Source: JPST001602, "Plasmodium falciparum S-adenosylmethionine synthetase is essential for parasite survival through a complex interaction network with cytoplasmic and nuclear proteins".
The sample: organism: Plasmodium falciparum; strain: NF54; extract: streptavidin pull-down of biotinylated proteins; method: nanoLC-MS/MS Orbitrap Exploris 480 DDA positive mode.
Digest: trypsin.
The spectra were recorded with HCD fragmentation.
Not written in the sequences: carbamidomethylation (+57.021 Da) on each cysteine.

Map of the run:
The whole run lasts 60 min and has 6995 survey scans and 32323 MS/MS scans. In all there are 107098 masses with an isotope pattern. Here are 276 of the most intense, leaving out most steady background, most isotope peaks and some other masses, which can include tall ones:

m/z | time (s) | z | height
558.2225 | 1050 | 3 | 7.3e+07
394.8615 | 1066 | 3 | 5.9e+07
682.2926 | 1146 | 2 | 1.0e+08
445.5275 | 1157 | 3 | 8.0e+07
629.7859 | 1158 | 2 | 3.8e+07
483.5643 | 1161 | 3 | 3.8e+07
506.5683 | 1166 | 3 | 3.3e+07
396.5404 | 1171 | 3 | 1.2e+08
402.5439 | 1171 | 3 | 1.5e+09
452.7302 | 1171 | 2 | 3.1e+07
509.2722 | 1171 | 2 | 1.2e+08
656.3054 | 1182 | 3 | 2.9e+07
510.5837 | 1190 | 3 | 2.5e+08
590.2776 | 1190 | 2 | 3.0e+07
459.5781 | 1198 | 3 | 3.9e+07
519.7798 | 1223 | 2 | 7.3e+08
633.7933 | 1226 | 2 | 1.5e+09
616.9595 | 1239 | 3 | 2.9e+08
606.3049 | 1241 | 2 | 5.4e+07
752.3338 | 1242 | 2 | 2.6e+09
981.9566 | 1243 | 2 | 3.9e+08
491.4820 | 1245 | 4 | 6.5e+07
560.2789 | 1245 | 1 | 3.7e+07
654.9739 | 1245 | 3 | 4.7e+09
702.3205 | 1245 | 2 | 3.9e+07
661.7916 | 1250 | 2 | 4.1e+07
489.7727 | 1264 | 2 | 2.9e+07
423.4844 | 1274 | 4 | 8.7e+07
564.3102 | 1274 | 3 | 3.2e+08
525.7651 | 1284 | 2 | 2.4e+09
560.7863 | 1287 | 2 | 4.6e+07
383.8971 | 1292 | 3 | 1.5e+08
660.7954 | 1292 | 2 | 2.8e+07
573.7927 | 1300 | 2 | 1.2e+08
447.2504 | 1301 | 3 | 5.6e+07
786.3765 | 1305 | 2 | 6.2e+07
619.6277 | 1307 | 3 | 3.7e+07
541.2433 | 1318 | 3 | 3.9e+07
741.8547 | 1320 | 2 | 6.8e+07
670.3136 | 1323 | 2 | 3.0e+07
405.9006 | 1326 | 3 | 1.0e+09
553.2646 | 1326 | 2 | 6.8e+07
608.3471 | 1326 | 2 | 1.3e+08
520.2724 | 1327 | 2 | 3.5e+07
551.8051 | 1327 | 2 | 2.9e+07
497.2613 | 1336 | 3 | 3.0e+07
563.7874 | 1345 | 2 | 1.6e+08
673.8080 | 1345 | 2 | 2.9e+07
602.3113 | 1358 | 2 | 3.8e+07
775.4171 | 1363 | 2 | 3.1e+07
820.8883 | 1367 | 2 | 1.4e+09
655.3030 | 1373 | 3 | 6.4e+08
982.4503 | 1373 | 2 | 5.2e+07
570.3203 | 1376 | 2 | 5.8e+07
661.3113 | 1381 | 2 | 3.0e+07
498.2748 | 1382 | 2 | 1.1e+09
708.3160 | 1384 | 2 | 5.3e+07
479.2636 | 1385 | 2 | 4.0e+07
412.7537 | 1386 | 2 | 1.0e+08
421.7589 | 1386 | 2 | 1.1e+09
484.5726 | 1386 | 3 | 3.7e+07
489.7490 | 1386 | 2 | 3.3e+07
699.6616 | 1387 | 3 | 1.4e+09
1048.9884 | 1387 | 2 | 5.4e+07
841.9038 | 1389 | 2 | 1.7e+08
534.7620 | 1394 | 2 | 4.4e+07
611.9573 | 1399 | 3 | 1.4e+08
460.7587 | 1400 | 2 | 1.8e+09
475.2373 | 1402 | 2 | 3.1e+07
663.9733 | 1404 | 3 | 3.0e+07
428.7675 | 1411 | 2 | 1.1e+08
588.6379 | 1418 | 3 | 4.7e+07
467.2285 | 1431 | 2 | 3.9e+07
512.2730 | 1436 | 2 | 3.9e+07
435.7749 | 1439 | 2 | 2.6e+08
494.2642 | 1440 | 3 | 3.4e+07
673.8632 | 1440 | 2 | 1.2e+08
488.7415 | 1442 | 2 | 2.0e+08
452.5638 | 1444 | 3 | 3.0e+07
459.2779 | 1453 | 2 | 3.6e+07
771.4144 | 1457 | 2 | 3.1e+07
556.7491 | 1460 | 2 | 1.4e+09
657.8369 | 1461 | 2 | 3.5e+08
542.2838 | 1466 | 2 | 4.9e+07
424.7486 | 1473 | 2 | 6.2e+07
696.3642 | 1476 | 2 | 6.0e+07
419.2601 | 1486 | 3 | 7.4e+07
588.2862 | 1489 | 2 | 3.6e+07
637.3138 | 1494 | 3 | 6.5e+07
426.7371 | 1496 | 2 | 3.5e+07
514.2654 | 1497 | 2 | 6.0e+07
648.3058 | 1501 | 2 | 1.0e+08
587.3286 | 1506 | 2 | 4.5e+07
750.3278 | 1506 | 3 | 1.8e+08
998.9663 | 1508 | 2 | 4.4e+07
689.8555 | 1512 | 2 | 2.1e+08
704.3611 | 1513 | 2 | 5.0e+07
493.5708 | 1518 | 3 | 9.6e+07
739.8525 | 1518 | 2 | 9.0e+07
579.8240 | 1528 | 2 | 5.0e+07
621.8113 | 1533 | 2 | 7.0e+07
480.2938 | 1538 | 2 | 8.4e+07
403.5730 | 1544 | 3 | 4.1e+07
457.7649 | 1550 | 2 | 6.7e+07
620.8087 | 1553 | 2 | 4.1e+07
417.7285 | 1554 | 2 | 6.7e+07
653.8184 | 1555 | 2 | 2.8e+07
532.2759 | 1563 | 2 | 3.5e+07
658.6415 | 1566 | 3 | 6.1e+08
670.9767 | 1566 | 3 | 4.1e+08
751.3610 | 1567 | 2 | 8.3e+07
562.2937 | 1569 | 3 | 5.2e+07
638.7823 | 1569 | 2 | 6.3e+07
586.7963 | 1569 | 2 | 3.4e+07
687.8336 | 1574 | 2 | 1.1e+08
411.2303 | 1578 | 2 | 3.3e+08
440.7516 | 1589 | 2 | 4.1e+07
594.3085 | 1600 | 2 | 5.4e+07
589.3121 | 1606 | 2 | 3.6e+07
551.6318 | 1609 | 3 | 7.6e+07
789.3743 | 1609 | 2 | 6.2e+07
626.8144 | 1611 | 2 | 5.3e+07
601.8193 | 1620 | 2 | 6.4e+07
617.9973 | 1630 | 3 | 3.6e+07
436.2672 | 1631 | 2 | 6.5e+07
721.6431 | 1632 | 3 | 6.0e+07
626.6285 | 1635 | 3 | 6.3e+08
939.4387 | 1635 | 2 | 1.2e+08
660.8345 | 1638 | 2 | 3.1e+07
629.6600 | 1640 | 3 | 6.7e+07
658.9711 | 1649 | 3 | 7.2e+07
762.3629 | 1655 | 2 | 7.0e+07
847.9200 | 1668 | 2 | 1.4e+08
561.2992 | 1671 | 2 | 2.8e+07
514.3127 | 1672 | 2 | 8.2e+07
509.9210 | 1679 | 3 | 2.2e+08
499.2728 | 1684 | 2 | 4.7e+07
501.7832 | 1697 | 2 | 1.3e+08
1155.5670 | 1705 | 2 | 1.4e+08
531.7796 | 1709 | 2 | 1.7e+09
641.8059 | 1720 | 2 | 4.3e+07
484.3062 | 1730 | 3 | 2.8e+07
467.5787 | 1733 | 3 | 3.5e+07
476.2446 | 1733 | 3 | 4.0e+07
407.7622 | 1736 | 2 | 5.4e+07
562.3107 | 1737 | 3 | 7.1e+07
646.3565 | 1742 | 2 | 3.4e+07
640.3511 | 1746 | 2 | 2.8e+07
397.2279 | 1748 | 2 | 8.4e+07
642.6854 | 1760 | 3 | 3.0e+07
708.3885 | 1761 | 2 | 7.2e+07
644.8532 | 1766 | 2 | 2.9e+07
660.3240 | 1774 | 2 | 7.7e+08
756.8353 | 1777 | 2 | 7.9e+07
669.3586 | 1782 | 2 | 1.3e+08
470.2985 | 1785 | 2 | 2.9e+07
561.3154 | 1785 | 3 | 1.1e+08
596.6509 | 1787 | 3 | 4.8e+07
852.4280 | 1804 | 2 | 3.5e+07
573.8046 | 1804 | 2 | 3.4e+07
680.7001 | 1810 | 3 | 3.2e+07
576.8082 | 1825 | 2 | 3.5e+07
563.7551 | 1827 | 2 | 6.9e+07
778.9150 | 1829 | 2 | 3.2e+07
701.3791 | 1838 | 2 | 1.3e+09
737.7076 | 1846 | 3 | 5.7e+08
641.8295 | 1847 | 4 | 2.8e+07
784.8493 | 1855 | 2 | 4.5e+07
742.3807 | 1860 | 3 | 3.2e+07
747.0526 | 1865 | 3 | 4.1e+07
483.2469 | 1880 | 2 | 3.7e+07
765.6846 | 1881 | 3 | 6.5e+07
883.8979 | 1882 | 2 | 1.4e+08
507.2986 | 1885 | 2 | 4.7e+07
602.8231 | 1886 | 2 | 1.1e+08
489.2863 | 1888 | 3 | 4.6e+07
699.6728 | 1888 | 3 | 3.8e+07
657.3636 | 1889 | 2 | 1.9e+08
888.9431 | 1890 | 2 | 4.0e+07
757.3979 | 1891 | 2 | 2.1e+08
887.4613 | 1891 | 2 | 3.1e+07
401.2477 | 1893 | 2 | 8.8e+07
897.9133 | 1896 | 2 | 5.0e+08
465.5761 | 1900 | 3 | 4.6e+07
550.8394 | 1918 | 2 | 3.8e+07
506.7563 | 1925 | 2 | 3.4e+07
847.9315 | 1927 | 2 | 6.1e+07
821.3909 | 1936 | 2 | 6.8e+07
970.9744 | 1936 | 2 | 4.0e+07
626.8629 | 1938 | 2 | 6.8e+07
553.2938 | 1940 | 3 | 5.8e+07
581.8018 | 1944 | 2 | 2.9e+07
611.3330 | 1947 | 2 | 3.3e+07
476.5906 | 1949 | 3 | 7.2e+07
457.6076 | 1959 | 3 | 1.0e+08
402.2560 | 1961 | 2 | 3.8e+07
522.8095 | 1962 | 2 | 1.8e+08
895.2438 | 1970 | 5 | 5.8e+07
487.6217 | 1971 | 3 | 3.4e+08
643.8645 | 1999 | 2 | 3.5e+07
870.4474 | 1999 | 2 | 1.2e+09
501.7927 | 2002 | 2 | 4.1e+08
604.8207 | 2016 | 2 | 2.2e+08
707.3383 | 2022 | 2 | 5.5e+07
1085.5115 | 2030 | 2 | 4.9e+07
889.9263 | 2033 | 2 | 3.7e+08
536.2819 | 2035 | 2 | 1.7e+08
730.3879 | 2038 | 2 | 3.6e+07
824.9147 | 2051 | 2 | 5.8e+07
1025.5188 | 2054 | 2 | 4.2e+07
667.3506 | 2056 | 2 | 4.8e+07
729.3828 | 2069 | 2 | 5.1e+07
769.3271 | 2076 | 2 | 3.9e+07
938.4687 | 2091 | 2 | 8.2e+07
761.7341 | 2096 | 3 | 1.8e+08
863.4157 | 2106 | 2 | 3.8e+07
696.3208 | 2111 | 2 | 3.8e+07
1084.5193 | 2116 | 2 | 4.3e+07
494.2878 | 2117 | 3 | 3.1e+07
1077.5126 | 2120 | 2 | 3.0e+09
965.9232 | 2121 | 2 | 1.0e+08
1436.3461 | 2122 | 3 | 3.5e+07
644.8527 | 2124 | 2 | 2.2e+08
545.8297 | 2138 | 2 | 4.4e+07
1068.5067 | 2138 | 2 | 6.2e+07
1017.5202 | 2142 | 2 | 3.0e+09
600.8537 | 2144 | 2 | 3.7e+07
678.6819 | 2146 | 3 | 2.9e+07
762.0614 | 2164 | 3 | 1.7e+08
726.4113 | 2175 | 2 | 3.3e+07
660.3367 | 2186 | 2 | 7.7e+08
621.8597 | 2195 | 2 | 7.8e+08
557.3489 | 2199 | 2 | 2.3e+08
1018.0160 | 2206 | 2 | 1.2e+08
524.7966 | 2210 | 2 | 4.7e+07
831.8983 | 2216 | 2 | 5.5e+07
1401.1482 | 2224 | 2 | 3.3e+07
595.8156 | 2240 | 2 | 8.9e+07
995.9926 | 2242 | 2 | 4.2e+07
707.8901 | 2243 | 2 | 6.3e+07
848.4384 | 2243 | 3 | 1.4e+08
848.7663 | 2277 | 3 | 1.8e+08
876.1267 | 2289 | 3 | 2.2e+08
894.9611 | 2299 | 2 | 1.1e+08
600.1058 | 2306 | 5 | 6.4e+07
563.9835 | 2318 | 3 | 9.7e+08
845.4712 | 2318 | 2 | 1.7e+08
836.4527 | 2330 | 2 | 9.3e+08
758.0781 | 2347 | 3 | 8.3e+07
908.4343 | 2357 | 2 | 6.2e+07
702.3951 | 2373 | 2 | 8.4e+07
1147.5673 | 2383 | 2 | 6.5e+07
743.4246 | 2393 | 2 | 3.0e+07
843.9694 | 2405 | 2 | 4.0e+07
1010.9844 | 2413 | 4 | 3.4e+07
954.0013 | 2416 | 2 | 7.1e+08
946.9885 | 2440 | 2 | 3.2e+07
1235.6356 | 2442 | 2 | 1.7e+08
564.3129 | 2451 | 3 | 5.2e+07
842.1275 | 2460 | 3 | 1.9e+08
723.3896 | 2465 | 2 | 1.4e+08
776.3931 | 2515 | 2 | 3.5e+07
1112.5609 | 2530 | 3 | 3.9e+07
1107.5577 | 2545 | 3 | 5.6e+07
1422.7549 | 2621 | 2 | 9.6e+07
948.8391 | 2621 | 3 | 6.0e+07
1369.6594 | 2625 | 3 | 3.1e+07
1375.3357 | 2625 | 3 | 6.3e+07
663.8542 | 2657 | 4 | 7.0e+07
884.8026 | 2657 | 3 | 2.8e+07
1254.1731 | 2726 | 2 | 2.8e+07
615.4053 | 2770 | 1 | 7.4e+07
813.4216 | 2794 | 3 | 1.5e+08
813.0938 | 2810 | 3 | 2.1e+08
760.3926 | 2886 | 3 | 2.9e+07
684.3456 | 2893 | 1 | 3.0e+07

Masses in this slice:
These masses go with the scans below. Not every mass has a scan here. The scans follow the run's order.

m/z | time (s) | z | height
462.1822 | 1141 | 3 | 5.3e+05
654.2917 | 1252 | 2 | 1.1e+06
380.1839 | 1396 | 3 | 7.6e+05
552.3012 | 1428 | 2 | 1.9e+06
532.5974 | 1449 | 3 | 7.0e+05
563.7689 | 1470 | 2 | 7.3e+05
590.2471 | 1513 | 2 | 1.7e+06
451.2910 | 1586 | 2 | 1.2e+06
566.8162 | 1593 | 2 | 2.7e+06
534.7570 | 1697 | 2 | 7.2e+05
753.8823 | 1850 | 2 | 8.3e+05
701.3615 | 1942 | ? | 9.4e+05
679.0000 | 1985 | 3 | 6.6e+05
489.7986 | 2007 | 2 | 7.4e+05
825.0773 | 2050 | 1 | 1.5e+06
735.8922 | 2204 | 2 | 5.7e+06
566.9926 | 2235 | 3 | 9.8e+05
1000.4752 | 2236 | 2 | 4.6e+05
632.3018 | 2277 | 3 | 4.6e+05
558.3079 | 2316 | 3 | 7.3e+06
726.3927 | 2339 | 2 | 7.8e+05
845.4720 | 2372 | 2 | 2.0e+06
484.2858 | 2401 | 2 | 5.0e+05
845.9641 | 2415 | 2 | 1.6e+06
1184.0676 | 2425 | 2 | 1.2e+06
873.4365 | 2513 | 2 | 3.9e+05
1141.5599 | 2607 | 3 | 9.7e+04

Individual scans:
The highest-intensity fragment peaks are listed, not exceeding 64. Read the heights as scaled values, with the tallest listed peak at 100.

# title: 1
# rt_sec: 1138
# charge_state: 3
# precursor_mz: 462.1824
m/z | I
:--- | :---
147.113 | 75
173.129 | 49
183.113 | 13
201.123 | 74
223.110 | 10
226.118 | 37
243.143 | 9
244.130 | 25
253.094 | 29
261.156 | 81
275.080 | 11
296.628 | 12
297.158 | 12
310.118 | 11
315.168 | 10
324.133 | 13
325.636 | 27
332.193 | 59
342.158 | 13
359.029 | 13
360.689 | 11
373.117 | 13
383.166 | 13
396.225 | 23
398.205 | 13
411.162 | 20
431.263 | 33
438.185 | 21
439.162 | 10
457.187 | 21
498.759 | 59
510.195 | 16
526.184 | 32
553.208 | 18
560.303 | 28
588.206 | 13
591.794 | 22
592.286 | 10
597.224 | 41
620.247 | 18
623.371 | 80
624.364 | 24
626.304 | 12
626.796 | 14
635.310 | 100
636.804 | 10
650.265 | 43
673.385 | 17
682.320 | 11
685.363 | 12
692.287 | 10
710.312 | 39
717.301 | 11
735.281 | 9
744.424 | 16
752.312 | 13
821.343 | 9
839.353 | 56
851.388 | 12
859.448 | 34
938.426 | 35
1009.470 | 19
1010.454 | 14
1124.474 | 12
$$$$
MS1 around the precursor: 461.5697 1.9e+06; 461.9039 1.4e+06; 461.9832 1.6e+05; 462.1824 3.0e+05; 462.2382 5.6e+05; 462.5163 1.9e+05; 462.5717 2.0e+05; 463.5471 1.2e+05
Matched peaks: 147.113 (y1+) | 650.265 (y5+) | 325.636 (y5++) | 438.185 (y3+) | 457.187 (b4+) | 553.208 (y4+) | 620.247 (b5+) | 342.158 (b3+) | 735.281 (b6+)
Leading candidate: FGHDYDPDCMK (99%)
Apparently also in the isolation window: LSGEHDALEVANK, 3+, precursor 461.57. Ions: 201.123 (b2+) | 261.156 (y2+) | 332.193 (y3+) | 431.263 (y4+) | 560.303 (y5+) | 710.312 (b7+) | 744.424 (y7+) | 859.448 (y8+)

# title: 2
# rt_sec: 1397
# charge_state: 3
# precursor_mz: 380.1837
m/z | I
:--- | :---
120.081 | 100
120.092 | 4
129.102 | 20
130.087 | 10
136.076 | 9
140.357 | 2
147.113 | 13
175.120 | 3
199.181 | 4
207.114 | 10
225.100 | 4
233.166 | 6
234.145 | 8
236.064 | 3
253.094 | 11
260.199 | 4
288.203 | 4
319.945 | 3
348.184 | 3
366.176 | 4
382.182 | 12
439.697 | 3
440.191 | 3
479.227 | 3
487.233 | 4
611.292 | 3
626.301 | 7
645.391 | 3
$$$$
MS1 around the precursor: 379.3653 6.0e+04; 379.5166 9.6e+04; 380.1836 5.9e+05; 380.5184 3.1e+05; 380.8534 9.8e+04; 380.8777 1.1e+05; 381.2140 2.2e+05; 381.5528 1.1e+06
Matched peaks: 120.081 (imm F) | 129.102 (y1-H2O+) | 147.113 (y1+) | 382.182 (y6++) | 253.094 (internal DH) | 130.087 (y1-NH3+) | 234.145 (y2+) | 626.301 (y5+) | 233.166 (a2+) | 366.176 (internal IDH) | 225.100 (internal DH-CO) | 487.233 (y8-H2O++) | 348.184 (y3+) | 439.697 (y7++) | 479.227 (y4+)
Leading candidate: FIDHFMNSK (99%)

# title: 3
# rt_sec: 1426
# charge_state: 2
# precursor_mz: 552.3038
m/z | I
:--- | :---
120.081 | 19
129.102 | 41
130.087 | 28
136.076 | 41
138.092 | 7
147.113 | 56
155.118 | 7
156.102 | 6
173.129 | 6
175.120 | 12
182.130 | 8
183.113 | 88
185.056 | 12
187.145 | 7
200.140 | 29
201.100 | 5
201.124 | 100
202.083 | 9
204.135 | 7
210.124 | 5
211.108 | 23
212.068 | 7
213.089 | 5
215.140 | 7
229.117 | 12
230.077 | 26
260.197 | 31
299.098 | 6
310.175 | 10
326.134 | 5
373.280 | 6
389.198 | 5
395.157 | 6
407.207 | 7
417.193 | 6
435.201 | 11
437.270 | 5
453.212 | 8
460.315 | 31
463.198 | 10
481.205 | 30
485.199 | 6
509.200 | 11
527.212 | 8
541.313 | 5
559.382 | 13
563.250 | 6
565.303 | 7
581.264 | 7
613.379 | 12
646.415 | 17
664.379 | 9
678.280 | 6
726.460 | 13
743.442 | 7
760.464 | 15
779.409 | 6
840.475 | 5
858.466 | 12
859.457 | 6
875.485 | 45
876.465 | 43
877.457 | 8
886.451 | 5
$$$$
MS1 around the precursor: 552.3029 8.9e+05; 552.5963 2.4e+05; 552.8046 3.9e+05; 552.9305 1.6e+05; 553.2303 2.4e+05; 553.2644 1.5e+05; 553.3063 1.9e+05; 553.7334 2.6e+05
Matched peaks: 201.124 (a2+) | 147.113 (y1+) | 875.485 (y8+) | 129.102 (y1-H2O+) | 460.315 (y4+) | 260.197 (y2+) | 130.087 (y1-NH3+) | 230.077 (internal DN) | 211.108 (b2-H2O+) | 646.415 (y6+) | 760.464 (y7+) | 559.382 (y5+) | 229.117 (b2+) | 858.466 (y8-NH3+) | 202.083 (internal NS) | 527.212 (b5-H2O+) | 373.280 (y3+) | 326.134 (b3-H2O+)
Leading candidate: EVDNSVSIIK (99%)

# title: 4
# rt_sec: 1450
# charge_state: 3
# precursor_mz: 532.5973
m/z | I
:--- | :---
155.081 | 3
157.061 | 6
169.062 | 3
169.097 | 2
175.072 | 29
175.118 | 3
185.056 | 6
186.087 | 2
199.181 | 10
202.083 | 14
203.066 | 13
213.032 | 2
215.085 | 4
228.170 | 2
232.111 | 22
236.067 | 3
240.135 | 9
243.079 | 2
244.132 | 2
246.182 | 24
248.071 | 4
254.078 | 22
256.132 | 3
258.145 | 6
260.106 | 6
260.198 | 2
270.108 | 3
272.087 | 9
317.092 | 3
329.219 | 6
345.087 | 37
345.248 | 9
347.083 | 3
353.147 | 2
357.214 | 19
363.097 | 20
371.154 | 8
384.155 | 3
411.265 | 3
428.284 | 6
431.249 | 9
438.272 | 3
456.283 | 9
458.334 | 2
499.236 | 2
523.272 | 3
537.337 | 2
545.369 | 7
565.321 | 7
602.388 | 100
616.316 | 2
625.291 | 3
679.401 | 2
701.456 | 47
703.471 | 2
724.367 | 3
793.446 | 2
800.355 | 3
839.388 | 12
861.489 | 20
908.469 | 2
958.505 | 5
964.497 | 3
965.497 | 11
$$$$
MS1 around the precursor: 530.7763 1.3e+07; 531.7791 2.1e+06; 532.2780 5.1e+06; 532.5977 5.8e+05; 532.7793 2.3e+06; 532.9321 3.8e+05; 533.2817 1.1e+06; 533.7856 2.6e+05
Matched peaks: no assignments
Leading candidate: none found

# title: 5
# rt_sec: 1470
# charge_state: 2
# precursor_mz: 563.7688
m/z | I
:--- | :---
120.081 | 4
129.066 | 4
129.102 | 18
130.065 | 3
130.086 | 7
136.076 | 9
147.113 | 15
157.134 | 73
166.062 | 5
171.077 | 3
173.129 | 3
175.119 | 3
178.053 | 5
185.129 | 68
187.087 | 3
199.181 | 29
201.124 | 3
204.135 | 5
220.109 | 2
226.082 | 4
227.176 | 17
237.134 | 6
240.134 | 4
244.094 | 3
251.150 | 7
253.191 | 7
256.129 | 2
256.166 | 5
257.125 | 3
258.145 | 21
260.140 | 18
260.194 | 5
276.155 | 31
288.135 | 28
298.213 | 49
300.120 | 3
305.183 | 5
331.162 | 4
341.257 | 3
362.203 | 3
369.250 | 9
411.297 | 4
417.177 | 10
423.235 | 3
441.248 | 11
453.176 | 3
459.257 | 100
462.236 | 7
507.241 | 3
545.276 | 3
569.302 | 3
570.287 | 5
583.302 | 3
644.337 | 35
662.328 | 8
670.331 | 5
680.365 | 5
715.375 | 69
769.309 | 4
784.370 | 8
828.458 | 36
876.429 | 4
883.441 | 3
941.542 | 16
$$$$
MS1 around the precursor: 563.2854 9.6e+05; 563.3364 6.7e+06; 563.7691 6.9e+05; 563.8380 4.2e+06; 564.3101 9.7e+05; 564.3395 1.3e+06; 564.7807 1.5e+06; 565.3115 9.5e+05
Matched peaks: 784.370 (y6+) | 670.331 (y5+) | 120.081 (imm F) | 226.082 (b2-H2O+) | 244.094 (b2+) | 175.119 (y1+) | 883.441 (y7+) | 583.302 (y4+)
Leading candidate: ENVNSFNFR (90%)
Apparently also in the isolation window: AILLAGQPGTGK, 2+, precursor 563.34. Ions: 147.113 (y1+) | 185.129 (b2+) | 204.135 (y2+) | 298.213 (b3+) | 305.183 (y3+) | 362.203 (y4+) | 411.297 (b4+) | 459.257 (y5+) | 644.337 (y7+) | 715.375 (y8+) | 828.458 (y9+) | 941.542 (y10+)

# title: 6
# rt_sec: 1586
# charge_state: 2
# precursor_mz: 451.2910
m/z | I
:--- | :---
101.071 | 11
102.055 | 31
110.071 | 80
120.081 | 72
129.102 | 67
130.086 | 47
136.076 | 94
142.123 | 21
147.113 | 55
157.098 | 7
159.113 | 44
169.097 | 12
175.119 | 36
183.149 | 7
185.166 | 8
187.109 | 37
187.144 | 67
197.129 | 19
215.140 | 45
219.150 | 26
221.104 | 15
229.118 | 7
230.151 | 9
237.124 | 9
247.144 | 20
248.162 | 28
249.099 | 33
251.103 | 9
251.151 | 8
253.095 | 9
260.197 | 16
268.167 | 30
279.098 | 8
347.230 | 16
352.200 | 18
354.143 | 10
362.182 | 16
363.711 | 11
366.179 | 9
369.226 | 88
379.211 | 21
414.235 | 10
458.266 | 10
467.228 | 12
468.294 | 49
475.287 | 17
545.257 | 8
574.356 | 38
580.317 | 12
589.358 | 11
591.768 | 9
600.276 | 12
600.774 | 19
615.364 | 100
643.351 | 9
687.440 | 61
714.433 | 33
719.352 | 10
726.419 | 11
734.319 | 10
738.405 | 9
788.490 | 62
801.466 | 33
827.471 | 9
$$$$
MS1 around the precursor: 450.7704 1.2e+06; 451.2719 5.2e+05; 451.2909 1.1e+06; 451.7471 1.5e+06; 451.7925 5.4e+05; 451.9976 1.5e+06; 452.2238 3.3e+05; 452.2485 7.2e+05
Matched peaks: 187.144 (a2+) | 129.102 (y1-H2O+) | 788.490 (y7+) | 687.440 (y6+) | 147.113 (y1+) | 130.086 (y1-NH3+) | 215.140 (b2+) | 574.356 (y5+) | 197.129 (b2-H2O+) | 475.287 (y4+) | 347.230 (y3+) | 260.197 (y2+) | 101.071 (imm Q) | 458.266 (y4-NH3+)
Leading candidate: ITIVQSLK (99%)
Apparently also in the isolation window: VSVFVPPR, 2+, precursor 450.77. Ions: 175.119 (y1+) | 187.109 (b2+) | 369.226 (y3+) | 468.294 (y4+) | 615.364 (y5+) | 714.433 (y6+) | 726.419 (b7+) | 801.466 (y7+)

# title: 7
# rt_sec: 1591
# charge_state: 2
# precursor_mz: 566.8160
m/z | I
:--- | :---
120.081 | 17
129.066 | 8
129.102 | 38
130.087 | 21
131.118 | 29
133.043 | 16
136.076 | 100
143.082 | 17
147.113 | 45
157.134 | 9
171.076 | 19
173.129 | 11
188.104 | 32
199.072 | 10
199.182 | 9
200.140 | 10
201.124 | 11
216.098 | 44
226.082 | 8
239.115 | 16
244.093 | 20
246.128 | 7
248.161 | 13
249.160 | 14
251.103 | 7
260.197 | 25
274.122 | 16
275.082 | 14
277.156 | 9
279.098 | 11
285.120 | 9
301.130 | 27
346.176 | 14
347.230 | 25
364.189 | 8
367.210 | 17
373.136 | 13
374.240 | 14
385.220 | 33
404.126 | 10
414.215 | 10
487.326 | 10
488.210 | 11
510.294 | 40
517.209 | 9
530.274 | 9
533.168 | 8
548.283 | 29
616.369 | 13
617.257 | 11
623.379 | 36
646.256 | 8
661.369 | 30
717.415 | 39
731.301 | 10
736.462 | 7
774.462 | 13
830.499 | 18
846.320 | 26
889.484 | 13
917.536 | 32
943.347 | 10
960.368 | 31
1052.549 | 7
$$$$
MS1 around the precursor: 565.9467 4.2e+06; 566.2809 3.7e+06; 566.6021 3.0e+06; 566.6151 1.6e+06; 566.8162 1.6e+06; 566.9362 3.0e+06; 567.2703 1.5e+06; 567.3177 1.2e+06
Matched peaks: 147.113 (y1+) | 216.098 (b2+) | 717.415 (y6+) | 129.102 (y1-H2O+) | 188.104 (a2+) | 917.536 (y8+) | 260.197 (y2+) | 130.087 (y1-NH3+) | 830.499 (y7+) | 374.240 (y3+) | 616.369 (y5+) | 487.326 (y4+) | 199.072 (b2-NH3+) | 285.120 (b3-H2O+)
Leading candidate: NTSLTEINLK (99%)
Apparently also in the isolation window: TDRDENDNIIYSLK, 3+, precursor 565.95. Ions: 347.230 (y3+) | 488.210 (b4+) | 510.294 (y4+) | 617.257 (b5+) | 623.379 (y5+) | 731.301 (b6+) | 736.462 (y6+) | 846.320 (b7+) | 960.368 (b8+)

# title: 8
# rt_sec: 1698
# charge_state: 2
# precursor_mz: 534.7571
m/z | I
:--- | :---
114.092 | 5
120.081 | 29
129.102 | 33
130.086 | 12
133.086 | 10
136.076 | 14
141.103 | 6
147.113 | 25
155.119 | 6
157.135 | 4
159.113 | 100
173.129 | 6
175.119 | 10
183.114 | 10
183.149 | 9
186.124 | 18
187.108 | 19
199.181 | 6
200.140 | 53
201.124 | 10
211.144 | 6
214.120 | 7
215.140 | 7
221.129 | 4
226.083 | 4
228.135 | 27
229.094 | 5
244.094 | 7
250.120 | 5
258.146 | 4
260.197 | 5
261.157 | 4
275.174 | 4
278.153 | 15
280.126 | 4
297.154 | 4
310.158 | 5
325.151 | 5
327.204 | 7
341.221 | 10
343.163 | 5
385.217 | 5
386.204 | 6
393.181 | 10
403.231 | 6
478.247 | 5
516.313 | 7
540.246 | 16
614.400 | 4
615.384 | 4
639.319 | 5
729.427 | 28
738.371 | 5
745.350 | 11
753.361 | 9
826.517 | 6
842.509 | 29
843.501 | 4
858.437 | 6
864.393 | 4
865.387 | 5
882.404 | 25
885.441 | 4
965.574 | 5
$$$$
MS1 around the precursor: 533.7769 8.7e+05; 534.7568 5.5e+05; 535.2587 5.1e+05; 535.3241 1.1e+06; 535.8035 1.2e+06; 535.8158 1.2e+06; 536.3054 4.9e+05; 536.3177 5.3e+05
Matched peaks: 159.113 (a2+) | 129.102 (y1-H2O+) | 120.081 (imm F) | 147.113 (y1+) | 882.404 (y7+) | 187.108 (b2+) | 540.246 (y4+) | 278.153 (y2+) | 130.086 (y1-NH3+) | 393.181 (y3+) | 753.361 (y6+) | 325.151 (internal VEN-H2O) | 639.319 (y5+) | 343.163 (internal VEN) | 864.393 (y7-H2O+)
Leading candidate: SVENVFDMK (99%)
Apparently also in the isolation window: NLINVIQQK, 2+, precursor 535.32. Ions: 228.135 (b2+) | 275.174 (y2+) | 341.221 (b3+) | 403.231 (y3+) | 516.313 (y4+) | 615.384 (y5+) | 729.427 (y6+) | 842.509 (y7+)

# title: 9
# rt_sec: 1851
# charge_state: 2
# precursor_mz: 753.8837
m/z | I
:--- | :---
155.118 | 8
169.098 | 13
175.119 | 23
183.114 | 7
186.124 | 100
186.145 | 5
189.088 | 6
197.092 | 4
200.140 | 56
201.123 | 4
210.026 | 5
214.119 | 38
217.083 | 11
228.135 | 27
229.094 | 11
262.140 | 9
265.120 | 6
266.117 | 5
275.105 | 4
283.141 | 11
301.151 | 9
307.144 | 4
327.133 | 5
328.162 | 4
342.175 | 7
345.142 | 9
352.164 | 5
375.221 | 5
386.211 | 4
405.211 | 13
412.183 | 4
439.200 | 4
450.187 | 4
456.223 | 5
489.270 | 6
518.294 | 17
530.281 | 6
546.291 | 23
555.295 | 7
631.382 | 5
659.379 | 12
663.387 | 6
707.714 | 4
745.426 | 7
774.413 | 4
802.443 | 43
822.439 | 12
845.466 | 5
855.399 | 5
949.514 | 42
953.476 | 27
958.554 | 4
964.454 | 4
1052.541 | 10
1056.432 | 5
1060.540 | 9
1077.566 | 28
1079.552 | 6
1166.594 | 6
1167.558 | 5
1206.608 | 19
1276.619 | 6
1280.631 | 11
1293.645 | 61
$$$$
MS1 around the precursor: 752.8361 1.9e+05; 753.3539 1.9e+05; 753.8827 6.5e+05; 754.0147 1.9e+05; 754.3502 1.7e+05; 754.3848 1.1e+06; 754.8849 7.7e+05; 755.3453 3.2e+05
Matched peaks: 186.124 (a2+) | 1293.645 (y11+) | 200.140 (internal NI-CO) | 802.443 (y7+) | 949.514 (y8+) | 214.119 (b2+) | 1077.566 (y9+) | 228.135 (internal NI) | 175.119 (y1+) | 1206.608 (y10+) | 518.294 (y4+) | 405.211 (y3+) | 217.083 (internal SE) | 283.141 (b3-H2O+) | 345.142 (internal SEQ) | 1060.540 (y9-NH3+) | 301.151 (b3+) | 745.426 (y6+) | 1276.619 (y11-NH3+) | 530.281 (y9-H2O++) | 189.088 (internal SE-CO) | 631.382 (y5+) | 327.133 (internal SEQ-H2O) | 412.183 (b4-H2O+) | 197.092 (b2-NH3+)
Leading candidate: NVSEQFGNILTER (99%)

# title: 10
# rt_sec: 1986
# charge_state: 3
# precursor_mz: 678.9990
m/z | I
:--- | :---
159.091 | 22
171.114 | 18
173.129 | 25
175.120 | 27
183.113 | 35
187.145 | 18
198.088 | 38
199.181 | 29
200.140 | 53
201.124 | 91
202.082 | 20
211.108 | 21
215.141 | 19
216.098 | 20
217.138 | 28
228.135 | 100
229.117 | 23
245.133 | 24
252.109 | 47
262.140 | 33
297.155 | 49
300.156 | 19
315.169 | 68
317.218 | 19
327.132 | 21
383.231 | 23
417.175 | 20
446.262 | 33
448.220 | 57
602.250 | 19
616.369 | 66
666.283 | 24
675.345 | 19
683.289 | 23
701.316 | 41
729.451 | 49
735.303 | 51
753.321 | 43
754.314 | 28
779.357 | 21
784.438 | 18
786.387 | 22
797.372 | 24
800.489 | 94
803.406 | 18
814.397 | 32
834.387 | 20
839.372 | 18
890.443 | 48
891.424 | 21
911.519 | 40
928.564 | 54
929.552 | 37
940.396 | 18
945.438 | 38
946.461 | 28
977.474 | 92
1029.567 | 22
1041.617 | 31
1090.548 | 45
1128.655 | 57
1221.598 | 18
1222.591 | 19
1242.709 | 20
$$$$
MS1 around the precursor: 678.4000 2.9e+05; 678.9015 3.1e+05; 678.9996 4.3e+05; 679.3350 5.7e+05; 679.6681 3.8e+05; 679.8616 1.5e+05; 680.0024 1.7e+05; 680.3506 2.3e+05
Matched peaks: 977.474 (y8+) | 448.220 (y3+) | 890.443 (y7+) | 1090.548 (y9+) | 701.316 (b6+) | 945.438 (b8+) | 262.140 (y2+) | 814.397 (b7+) | 797.372 (b7-NH3+) | 683.289 (b6-H2O+) | 786.387 (y6-NH3+) | 159.091 (imm W) | 216.098 (y3-NH3++) | 417.175 (internal SSQN) | 602.250 (b5+) | 1222.591 (y10+ M+1) | 675.345 (y5+) | 1221.598 (y10+) | 803.406 (y6+)
Leading candidate: EKDDNVLMLSSQNIWDK (99%)

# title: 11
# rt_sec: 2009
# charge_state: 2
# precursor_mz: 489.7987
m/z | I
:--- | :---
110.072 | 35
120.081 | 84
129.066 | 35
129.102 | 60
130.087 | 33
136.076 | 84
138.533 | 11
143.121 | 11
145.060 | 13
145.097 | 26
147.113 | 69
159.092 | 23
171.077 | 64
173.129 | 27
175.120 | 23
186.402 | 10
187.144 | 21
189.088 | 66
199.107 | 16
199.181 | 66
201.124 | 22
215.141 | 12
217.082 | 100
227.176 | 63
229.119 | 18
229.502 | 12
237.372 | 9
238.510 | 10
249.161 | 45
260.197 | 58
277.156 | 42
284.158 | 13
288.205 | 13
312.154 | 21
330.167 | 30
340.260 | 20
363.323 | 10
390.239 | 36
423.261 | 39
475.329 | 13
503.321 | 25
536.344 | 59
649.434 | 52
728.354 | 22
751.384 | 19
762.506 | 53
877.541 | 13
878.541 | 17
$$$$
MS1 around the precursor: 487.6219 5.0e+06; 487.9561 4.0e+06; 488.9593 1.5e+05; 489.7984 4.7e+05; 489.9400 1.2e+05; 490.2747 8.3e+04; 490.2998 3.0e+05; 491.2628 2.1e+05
Matched peaks: 217.082 (b2+) | 136.076 (imm Y) | 147.113 (y1+) | 189.088 (a2+) | 199.181 (internal LI-CO) | 227.176 (internal LI) | 129.102 (y1-H2O+) | 536.344 (y4+) | 260.197 (y2+) | 649.434 (y5+) | 249.161 (internal IY-CO) | 277.156 (internal IY) | 423.261 (y3+) | 390.239 (internal IIY) | 130.087 (y1-NH3+) | 330.167 (b3+) | 503.321 (internal LIIY) | 201.124 (internal DL-CO) | 312.154 (b3-H2O+) | 340.260 (internal LII) | 229.119 (internal DL) | 877.541 (y7+)
Leading candidate: TDLIIYIK (99%)

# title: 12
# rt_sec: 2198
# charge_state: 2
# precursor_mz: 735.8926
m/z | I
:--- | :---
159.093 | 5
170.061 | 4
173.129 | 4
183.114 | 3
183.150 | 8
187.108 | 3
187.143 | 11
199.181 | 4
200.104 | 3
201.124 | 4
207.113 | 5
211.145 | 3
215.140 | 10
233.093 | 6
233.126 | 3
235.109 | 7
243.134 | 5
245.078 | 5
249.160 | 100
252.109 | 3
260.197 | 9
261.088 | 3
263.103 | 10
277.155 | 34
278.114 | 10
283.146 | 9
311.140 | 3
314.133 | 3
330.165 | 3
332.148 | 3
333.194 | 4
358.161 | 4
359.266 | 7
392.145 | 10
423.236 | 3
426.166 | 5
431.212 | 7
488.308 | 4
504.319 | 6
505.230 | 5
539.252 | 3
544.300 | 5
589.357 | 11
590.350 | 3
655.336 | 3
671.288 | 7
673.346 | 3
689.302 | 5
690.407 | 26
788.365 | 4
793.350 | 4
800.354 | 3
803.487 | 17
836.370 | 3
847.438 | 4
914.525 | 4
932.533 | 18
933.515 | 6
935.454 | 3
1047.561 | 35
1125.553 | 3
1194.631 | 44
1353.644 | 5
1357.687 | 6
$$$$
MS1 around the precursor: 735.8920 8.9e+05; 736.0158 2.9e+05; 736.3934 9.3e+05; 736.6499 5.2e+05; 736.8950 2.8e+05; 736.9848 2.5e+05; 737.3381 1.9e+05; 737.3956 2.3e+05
Matched peaks: 249.160 (a2+) | 1194.631 (y10+) | 1047.561 (y9+) | 277.155 (b2+) | 690.407 (y6+) | 932.533 (y8+) | 803.487 (y7+) | 589.357 (y5+) | 187.143 (internal IT-CO) | 215.140 (internal IT) | 263.103 (internal FD) | 392.145 (internal FDE) | 283.146 (internal YF-CO) | 260.197 (y2+) | 359.266 (y3+) | 431.212 (internal TTEV) | 235.109 (internal FD-CO) | 1357.687 (y11+) | 245.078 (internal DE) | 426.166 (internal YFD) | 505.230 (internal FDEI) | 243.134 (internal EI) | 914.525 (y8-H2O+) | 358.161 (internal DEI) | 488.308 (y4+) | 311.140 (internal YF) | 330.165 (internal TEV) | 539.252 (b4+) | 314.133 (internal TTE-H2O) | 332.148 (internal TTE)
Leading candidate: LYFDEITTEVIK (99%)

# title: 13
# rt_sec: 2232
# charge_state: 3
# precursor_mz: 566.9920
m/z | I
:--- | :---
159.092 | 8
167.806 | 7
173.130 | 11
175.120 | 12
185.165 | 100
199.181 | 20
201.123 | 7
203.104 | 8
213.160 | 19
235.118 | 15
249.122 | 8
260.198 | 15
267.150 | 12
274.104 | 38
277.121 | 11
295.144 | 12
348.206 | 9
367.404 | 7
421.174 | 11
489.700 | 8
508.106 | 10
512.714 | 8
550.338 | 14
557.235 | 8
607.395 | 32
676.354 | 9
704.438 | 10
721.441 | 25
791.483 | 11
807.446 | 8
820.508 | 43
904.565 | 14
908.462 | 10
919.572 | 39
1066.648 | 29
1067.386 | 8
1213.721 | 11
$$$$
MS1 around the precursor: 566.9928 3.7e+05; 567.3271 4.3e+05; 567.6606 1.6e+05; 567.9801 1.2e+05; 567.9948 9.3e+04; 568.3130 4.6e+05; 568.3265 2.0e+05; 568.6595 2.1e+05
Matched peaks: 185.165 (a2+) | 820.508 (y7+) | 919.572 (y8+) | 274.104 (internal SGE) | 607.395 (y5+) | 1066.648 (y9+) | 721.441 (y6+) | 213.160 (b2+) | 260.198 (y2+) | 235.118 (internal PH) | 267.150 (internal FF-CO) | 295.144 (internal FF) | 421.174 (internal SGEF) | 1213.721 (y10+) | 277.121 (internal EF) | 173.130 (internal LS-CO) | 348.206 (internal PHL) | 249.122 (internal EF-CO) | 201.123 (internal LS)
Leading candidate: VLSGEFFVVNPHLLK (99%)

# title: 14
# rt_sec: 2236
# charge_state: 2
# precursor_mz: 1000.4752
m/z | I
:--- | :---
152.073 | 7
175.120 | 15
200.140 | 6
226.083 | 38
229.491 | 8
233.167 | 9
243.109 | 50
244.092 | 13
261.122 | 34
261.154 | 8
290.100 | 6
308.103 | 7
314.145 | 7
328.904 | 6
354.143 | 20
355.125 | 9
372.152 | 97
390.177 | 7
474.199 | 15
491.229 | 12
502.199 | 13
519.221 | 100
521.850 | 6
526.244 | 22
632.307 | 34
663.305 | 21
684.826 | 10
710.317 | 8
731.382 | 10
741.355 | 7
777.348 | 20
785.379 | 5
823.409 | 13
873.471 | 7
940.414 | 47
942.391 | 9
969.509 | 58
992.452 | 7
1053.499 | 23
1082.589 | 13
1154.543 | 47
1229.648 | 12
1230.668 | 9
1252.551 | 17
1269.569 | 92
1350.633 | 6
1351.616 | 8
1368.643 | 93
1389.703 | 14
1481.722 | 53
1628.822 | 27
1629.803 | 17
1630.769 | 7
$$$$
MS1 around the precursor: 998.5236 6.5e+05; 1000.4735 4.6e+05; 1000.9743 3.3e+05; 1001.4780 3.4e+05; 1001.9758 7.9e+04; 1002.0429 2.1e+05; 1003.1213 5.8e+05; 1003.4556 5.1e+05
Matched peaks: 519.221 (b4+) | 372.152 (b3+) | 1368.643 (y11+) | 1269.569 (y10+) | 1481.722 (y12+) | 243.109 (internal NQ) | 1154.543 (y9+) | 940.414 (y7+) | 226.083 (b2-H2O+) | 632.307 (b5+) | 1053.499 (y8+) | 526.244 (y4+) | 663.305 (y5+) | 777.348 (y6+) | 354.143 (b3-H2O+) | 1252.551 (y10-NH3+) | 175.120 (y1+) | 244.092 (b2+) | 502.199 (b4-NH3+) | 491.229 (a4+) | 684.826 (y11++) | 731.382 (b6+) | 355.125 (b3-NH3+) | 1351.616 (y11-NH3+) | 741.355 (y12++) | 390.177 (internal NQF) | 1350.633 (y11-H2O+)
Leading candidate: [Acetyl]-SNQFLVDTIYNHGYMR (99%)

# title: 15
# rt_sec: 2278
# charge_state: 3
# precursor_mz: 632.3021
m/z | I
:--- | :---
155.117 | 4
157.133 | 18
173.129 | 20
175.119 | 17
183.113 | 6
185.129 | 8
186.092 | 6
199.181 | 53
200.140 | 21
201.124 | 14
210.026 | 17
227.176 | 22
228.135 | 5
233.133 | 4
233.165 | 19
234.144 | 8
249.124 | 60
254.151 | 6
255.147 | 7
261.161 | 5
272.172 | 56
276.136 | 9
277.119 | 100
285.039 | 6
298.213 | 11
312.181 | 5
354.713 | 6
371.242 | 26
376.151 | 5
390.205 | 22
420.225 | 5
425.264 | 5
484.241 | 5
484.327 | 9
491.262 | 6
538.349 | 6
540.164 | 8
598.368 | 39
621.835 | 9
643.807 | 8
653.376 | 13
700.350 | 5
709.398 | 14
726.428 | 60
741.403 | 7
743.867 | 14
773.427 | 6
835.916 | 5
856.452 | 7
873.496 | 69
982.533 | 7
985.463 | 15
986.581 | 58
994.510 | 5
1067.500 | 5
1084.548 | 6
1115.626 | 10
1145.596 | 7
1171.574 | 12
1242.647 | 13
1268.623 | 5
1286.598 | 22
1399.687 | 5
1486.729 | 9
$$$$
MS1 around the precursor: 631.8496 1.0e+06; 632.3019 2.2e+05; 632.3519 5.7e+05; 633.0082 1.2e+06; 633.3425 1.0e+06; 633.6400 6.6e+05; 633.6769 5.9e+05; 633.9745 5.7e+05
Matched peaks: no assignments
Leading candidate: unknown
A peptide near this m/z would explain some peaks: FELFQNIVPR, 2+, precursor 631.85. Ions: 175.119 (y1+) | 272.172 (y2+) | 277.119 (b2+) | 371.242 (y3+) | 390.205 (b3+) | 484.327 (y4+) | 598.368 (y5+) | 726.428 (y6+) | 873.496 (y7+) | 986.581 (y8+) | 1115.626 (y9+)

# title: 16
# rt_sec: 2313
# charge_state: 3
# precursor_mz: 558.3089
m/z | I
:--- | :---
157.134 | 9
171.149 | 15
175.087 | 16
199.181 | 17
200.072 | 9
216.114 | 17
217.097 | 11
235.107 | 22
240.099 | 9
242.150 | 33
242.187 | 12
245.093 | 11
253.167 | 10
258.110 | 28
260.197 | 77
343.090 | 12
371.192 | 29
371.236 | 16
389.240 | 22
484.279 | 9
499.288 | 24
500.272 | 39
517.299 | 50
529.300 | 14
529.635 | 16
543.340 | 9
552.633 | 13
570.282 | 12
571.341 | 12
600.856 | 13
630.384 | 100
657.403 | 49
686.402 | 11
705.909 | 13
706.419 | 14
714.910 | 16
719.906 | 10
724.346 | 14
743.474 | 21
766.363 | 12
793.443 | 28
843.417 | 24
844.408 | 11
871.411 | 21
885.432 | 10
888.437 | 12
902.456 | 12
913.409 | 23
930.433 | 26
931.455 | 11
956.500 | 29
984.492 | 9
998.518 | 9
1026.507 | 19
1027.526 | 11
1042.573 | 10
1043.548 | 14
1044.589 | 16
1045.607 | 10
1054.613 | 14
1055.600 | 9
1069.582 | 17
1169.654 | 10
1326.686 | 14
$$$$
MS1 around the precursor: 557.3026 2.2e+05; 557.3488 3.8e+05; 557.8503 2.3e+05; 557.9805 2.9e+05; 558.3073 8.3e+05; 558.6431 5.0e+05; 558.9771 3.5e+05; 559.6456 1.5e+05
Matched peaks: 630.384 (y5+) | 260.197 (y2+) | 517.299 (y4+) | 657.403 (y11++) | 500.272 (y4-NH3+) | 242.150 (internal IQ) | 371.192 (internal IQE) | 258.110 (internal QE) | 930.433 (b8+) | 499.288 (y4-H2O+) | 913.409 (b8-NH3+) | 389.240 (y3+) | 743.474 (y6+) | 1026.507 (b9-NH3+) | 1044.589 (y9+) | 714.910 (y12++) | 371.236 (y3-H2O+) | 1043.548 (b9+) | 705.909 (y12-H2O++) | 600.856 (y10++) | 552.633 (precursor-NH3+++) | 902.456 (a8+) | 242.187 (y2-H2O+) | 766.363 (b7-NH3+) | 343.090 (b3-NH3+) | 217.097 (a2+) | 245.093 (b2+) | 484.279 (internal IIQE) | 240.099 (internal QE-H2O)
Leading candidate: N[Ammonia-loss]FDLRPGFIIQELK (75%); other (25%)

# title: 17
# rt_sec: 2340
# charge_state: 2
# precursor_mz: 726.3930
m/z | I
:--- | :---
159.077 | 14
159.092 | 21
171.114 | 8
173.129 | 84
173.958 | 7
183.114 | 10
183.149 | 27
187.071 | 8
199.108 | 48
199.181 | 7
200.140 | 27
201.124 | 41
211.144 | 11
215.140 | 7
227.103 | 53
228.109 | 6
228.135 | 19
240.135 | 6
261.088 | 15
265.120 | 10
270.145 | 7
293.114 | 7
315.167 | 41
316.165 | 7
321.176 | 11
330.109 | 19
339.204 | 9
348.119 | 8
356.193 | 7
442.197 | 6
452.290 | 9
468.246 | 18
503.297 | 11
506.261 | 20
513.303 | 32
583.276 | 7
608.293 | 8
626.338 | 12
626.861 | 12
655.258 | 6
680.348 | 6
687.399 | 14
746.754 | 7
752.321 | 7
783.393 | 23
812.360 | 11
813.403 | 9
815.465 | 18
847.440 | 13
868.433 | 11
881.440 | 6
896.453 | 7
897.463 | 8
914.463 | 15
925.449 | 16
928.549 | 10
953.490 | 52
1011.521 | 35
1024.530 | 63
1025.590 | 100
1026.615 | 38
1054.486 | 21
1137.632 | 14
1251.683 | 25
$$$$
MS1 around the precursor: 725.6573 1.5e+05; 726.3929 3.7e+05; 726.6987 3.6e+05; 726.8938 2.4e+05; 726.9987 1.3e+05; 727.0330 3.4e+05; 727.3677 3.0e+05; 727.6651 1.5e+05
Matched peaks: 173.129 (a2+) | 1024.530 (y10+) | 953.490 (y9+) | 201.124 (b2+) | 315.167 (b3+) | 783.393 (y7+) | 468.246 (y4+) | 1137.632 (y11+) | 626.338 (y12++) | 321.176 (y3+) | 183.114 (b2-H2O+) | 583.276 (y5+) | 356.193 (internal NIAG)
Leading candidate: SLNIAGLSLDFSSK (99%)

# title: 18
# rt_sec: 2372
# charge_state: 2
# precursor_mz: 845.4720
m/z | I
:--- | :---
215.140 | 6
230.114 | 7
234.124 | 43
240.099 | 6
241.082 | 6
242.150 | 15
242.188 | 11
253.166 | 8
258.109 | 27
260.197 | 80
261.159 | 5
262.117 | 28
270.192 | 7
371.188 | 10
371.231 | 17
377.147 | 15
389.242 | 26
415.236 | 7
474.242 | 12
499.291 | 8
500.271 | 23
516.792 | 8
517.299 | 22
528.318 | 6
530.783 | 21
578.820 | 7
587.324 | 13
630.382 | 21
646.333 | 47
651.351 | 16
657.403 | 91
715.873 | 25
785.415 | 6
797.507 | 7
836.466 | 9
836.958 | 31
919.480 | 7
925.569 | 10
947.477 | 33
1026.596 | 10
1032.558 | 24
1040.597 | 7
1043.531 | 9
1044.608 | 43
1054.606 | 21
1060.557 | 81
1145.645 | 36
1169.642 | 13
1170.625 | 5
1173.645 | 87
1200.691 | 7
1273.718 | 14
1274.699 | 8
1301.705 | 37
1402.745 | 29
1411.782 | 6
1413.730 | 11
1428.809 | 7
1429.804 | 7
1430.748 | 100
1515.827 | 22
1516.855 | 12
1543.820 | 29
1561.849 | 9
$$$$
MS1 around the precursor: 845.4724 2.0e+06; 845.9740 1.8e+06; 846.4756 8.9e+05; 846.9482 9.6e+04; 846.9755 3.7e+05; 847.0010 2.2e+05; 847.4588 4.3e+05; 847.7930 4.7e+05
Matched peaks: 1430.748 (b12+) | 657.403 (y11++) | 1173.645 (b10+) | 1060.557 (b9+) | 260.197 (y2+) | 646.333 (b5+) | 234.124 (a2+) | 1044.608 (y9+) | 1301.705 (b11+) | 1145.645 (a10+) | 947.477 (b8+) | 836.958 (precursor-NH3++) | 1402.745 (a12+) | 1543.820 (b13+) | 262.117 (b2+) | 258.109 (internal QE) | 389.242 (y3+) | 715.873 (b12++) | 1032.558 (a9+) | 500.271 (y4-NH3+) | 1515.827 (a13+) | 517.299 (y4+) | 530.783 (b9++) | 630.382 (y5+) | 371.231 (y3-H2O+) | 651.351 (b11++) | 242.150 (internal IQ) | 377.147 (b3+) | 587.324 (b10++) | 474.242 (b8++) | 242.188 (y2-H2O+) | 1413.730 (b12-NH3+) | 1026.596 (y9-H2O+) | 1043.531 (b9-NH3+) | 836.466 (precursor-H2O++) | 499.291 (y4-H2O+) | 1429.804 (y12+ M+1) | 578.820 (b10-NH3++) | 415.236 (internal PGFI) | 919.480 (a8+) | 270.192 (internal LR) | 1200.691 (y10+) | 1428.809 (y12+) | 230.114 (internal QE-CO) | 1411.782 (y12-NH3+) | 240.099 (internal QE-H2O) | 528.318 (internal PGFII) | 261.159 (internal FI)
Leading candidate: NFDLRPGFIIQELK (99%)

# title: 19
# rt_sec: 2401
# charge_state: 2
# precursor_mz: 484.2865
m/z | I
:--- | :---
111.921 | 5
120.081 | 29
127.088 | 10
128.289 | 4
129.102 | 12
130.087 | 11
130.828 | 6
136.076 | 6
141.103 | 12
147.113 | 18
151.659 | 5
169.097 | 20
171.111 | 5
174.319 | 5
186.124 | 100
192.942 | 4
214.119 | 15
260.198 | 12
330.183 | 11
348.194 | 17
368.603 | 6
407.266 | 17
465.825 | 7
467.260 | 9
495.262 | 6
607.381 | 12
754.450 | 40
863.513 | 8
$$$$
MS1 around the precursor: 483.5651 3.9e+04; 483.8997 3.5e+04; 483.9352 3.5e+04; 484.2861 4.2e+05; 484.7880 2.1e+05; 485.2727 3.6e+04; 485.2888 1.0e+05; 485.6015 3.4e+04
Matched peaks: 186.124 (a2+) | 754.450 (y6+) | 120.081 (imm F) | 147.113 (y1+) | 407.266 (y3+) | 348.194 (internal FSI) | 214.119 (b2+) | 129.102 (y1-H2O+) | 260.198 (y2+) | 607.381 (y5+) | 130.087 (y1-NH3+) | 330.183 (internal FSI-H2O) | 495.262 (internal FSIF)
Leading candidate: NVFSIFLK (99%)

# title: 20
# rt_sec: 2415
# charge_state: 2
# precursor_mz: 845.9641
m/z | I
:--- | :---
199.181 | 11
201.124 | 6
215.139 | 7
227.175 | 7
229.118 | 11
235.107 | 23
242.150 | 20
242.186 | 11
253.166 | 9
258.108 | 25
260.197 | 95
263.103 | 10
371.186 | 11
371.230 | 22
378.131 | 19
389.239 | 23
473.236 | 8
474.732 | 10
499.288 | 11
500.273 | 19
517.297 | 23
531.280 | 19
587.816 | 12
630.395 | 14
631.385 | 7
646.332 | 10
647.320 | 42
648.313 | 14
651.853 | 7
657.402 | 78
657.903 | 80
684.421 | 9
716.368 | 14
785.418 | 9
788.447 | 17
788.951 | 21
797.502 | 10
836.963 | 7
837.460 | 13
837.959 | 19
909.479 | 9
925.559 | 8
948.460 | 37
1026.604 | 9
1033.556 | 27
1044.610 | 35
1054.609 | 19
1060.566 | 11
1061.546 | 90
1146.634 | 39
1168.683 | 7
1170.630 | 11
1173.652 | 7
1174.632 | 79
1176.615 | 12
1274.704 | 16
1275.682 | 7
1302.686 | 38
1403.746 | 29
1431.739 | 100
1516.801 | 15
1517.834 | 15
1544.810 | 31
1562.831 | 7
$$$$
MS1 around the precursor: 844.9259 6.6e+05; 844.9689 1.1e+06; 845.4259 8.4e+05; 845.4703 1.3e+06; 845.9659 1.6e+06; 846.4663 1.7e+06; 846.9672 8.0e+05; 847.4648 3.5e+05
Against scan 18, the neutral mass is about 0.98 Da heavier. The peaks in common include that scan's y2+, y3+, y4+, y9+ and y11++. Moved by the same mass, divided by the ion's charge: that scan's b2+ to 263.103, b3+ to 378.131, b5+ to 647.320, b8+ to 948.460, b8++ to 474.732.
Matched peaks: 1431.739 (b12+) | 260.197 (y2+) | 1061.546 (b9+) | 657.903 (y11++ M+1) | 1174.632 (b10+) | 657.402 (y11++) | 647.320 (b5+) | 1146.634 (a10+) | 1302.686 (b11+) | 948.460 (b8+) | 1044.610 (y9+) | 1544.810 (b13+) | 258.108 (internal QE) | 517.297 (y4+) | 389.239 (y3+) | 235.107 (a2+) | 371.230 (y3-H2O+) | 788.951 (y13++ M+1) | 242.150 (internal IQ) | 500.273 (y4-NH3+) | 378.131 (b3+) | 531.280 (b9++) | 837.959 (precursor-NH3++ M+1) | 788.447 (y13++) | 716.368 (b12++) | 837.460 (precursor-NH3++) | 587.816 (b10++) | 499.288 (y4-H2O+) | 242.186 (y2-H2O+) | 199.181 (internal II-CO) | 229.118 (internal DL) | 263.103 (b2+) | 474.732 (b8++) | 1026.604 (y9-H2O+) | 227.175 (internal II) | 651.853 (b11++) | 836.963 (precursor-H2O++) | 201.124 (internal DL-CO)
Leading candidate: N[Deamidated]FDLRPGFIIQELK (99%)

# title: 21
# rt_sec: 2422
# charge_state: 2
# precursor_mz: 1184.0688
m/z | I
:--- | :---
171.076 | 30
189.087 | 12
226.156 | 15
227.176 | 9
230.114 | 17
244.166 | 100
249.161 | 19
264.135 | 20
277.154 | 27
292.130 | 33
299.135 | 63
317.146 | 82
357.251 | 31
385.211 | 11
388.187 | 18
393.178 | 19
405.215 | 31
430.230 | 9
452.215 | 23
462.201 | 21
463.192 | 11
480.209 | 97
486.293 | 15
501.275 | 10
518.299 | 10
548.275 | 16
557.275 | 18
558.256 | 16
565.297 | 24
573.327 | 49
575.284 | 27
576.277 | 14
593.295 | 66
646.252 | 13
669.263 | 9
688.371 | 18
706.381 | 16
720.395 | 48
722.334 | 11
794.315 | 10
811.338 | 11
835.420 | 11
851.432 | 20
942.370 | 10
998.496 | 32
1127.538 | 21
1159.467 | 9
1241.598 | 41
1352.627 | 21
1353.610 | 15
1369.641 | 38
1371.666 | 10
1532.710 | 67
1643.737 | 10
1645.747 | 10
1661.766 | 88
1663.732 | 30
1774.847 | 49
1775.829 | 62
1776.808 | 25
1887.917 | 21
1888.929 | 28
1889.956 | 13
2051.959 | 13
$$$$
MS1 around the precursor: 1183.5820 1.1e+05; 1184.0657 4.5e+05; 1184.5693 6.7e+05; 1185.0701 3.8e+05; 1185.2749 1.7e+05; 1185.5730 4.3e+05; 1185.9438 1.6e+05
Matched peaks: 244.166 (y2+) | 480.209 (b4+) | 1661.766 (y13+) | 317.146 (b3+) | 1532.710 (y12+) | 593.295 (b5+) | 299.135 (b3-H2O+) | 573.327 (y5+) | 1774.847 (y14+) | 720.395 (y6+) | 1241.598 (y10+) | 1369.641 (b11+) | 292.130 (internal QY) | 998.496 (b8+) | 357.251 (y3+) | 405.215 (internal QYL) | 171.076 (b2-H2O+) | 1888.929 (y15+ M+1) | 277.154 (internal YL) | 575.284 (b5-H2O+) | 1776.808 (b14-H2O+) | 565.297 (a5+) | 452.215 (a4+) | 1887.917 (y15+) | 462.201 (b4-H2O+) | 1352.627 (b11-NH3+) | 1127.538 (y9+) | 851.432 (y7+) | 264.135 (internal QY-CO) | 249.161 (internal YL-CO) | 393.178 (internal TQY) | 688.371 (b6-H2O+) | 230.114 (internal TQ) | 706.381 (b6+) | 486.293 (y4+) | 226.156 (y2-H2O+) | 576.277 (b5-NH3+) | 189.087 (b2+) | 835.420 (b7+) | 518.299 (internal QYLI) | 1643.737 (y13-H2O+) | 227.176 (internal LI)
Leading candidate: STQYLIEYQNEFMFSELPK (99%)

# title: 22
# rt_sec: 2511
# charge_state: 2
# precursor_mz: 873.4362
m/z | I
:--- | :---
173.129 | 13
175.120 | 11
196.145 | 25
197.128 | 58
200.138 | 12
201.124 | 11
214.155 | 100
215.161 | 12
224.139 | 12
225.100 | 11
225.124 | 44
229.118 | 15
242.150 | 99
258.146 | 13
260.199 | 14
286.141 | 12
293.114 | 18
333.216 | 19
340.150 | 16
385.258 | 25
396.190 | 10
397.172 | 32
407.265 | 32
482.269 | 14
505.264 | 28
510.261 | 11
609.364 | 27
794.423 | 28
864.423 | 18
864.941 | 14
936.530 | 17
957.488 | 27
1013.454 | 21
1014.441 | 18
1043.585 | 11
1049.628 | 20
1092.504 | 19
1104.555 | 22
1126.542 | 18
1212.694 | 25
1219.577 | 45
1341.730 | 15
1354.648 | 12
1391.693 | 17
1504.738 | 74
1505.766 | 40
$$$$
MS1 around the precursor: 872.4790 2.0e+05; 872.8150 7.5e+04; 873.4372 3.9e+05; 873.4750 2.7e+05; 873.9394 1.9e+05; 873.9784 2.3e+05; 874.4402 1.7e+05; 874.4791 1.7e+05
Matched peaks: 214.155 (a2+) | 242.150 (b2+) | 1219.577 (y9+) | 225.124 (b2-NH3+) | 407.265 (y3+) | 397.172 (b4-NH3+) | 794.423 (y6+) | 957.488 (y7+) | 1104.555 (y8+) | 864.423 (precursor-H2O++) | 340.150 (b3-NH3+) | 229.118 (internal ID) | 260.199 (y2+) | 286.141 (internal IDG) | 224.139 (b2-H2O+) | 215.161 (a2+ M+1) | 510.261 (b5-NH3+) | 201.124 (internal ID-CO) | 396.190 (b4-H2O+)
Leading candidate: QIDGLDFYNCIFLK (99%)

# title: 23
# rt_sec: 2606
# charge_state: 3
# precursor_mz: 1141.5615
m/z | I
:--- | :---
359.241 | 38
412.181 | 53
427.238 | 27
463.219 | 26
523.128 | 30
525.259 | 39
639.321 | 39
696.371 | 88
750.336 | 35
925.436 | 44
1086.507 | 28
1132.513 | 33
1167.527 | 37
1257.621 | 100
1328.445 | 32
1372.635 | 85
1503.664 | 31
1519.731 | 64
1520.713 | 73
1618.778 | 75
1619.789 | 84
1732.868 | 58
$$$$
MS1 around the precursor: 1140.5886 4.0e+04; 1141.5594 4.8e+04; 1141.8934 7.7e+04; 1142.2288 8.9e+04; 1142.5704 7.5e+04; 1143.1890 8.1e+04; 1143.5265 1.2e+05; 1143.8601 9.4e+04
Matched peaks: 1257.621 (y11+) | 696.371 (y6+) | 1372.635 (y12+) | 1619.789 (y14+ M+1) | 1618.778 (y14+) | 1519.731 (y13+) | 412.181 (internal NPEA) | 925.436 (b8+) | 359.241 (y3+) | 1167.527 (b10+) | 463.219 (b4+)
Leading candidate: VSEFDYAIQNPEANIIVFDGNNYISSYALR (90%)

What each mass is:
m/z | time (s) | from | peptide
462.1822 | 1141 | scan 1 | FGHDYDPDCMK
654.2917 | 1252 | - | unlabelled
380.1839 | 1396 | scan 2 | FIDHFMNSK
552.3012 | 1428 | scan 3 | EVDNSVSIIK
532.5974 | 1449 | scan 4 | unlabelled
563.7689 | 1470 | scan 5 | ENVNSFNFR
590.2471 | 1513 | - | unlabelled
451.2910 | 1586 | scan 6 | ITIVQSLK
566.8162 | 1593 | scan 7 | NTSLTEINLK
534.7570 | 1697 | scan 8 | SVENVFDMK
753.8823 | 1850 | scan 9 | NVSEQFGNILTER
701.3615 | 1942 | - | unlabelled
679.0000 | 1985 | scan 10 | EKDDNVLMLSSQNIWDK
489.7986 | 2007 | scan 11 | TDLIIYIK
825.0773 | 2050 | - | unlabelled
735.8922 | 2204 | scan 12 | LYFDEITTEVIK
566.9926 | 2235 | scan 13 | VLSGEFFVVNPHLLK
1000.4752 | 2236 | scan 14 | [Acetyl]-SNQFLVDTIYNHGYMR
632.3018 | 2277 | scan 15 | unlabelled
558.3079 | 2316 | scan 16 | N[Ammonia-loss]FDLRPGFIIQELK (uncertain)
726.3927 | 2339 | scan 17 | SLNIAGLSLDFSSK
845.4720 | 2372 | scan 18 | NFDLRPGFIIQELK
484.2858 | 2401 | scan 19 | NVFSIFLK
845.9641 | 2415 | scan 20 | N[Deamidated]FDLRPGFIIQELK
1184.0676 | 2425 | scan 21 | STQYLIEYQNEFMFSELPK
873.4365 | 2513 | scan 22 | QIDGLDFYNCIFLK
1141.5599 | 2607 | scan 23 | VSEFDYAIQNPEANIIVFDGNNYISSYALR